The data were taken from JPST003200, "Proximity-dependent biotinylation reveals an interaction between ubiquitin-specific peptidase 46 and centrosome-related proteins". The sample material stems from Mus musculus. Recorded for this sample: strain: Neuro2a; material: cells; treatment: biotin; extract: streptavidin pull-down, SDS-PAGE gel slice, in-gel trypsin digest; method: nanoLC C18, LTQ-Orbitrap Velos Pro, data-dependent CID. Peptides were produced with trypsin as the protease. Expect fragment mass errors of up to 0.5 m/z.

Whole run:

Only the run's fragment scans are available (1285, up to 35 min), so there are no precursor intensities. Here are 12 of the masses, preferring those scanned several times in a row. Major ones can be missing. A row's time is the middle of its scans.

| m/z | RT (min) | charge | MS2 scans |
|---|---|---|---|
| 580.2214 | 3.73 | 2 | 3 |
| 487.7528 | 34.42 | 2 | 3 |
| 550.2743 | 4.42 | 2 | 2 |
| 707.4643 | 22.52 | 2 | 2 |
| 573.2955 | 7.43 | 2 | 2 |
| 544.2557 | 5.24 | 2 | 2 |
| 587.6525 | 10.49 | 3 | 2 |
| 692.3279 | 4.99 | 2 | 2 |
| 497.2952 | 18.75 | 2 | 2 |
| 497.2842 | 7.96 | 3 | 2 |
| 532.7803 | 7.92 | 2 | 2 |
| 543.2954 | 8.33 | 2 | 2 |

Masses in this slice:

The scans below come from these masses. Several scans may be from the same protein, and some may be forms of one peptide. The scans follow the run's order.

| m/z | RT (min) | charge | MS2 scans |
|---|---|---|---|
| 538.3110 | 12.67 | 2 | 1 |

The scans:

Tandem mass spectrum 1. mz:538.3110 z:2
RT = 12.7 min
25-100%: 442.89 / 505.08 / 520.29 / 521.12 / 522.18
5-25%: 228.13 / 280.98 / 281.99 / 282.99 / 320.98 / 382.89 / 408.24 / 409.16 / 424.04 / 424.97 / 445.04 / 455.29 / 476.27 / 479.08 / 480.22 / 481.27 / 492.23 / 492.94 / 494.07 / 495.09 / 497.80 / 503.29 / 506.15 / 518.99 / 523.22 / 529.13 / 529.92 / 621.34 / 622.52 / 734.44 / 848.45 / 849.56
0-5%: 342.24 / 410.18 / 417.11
Best hit: LNNLVLFDK
Estimated probability: 85%
Other contenders: something else (prob. 15%)
Protein: Small ribosomal subunit protein eS25 (Rps25, P62852)
Ions assigned: y5 (621.34), y7 (848.45), y7++ (424.97), parent-H2O++ (529.13), y3 (409.16), y7 isotope (849.56), y5 isotope (622.52), b4 (455.29), y6 (734.44), b2 (228.13), b3 (342.24)

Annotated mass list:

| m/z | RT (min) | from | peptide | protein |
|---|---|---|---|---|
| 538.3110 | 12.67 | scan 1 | LNNLVLFDK | Rps25 |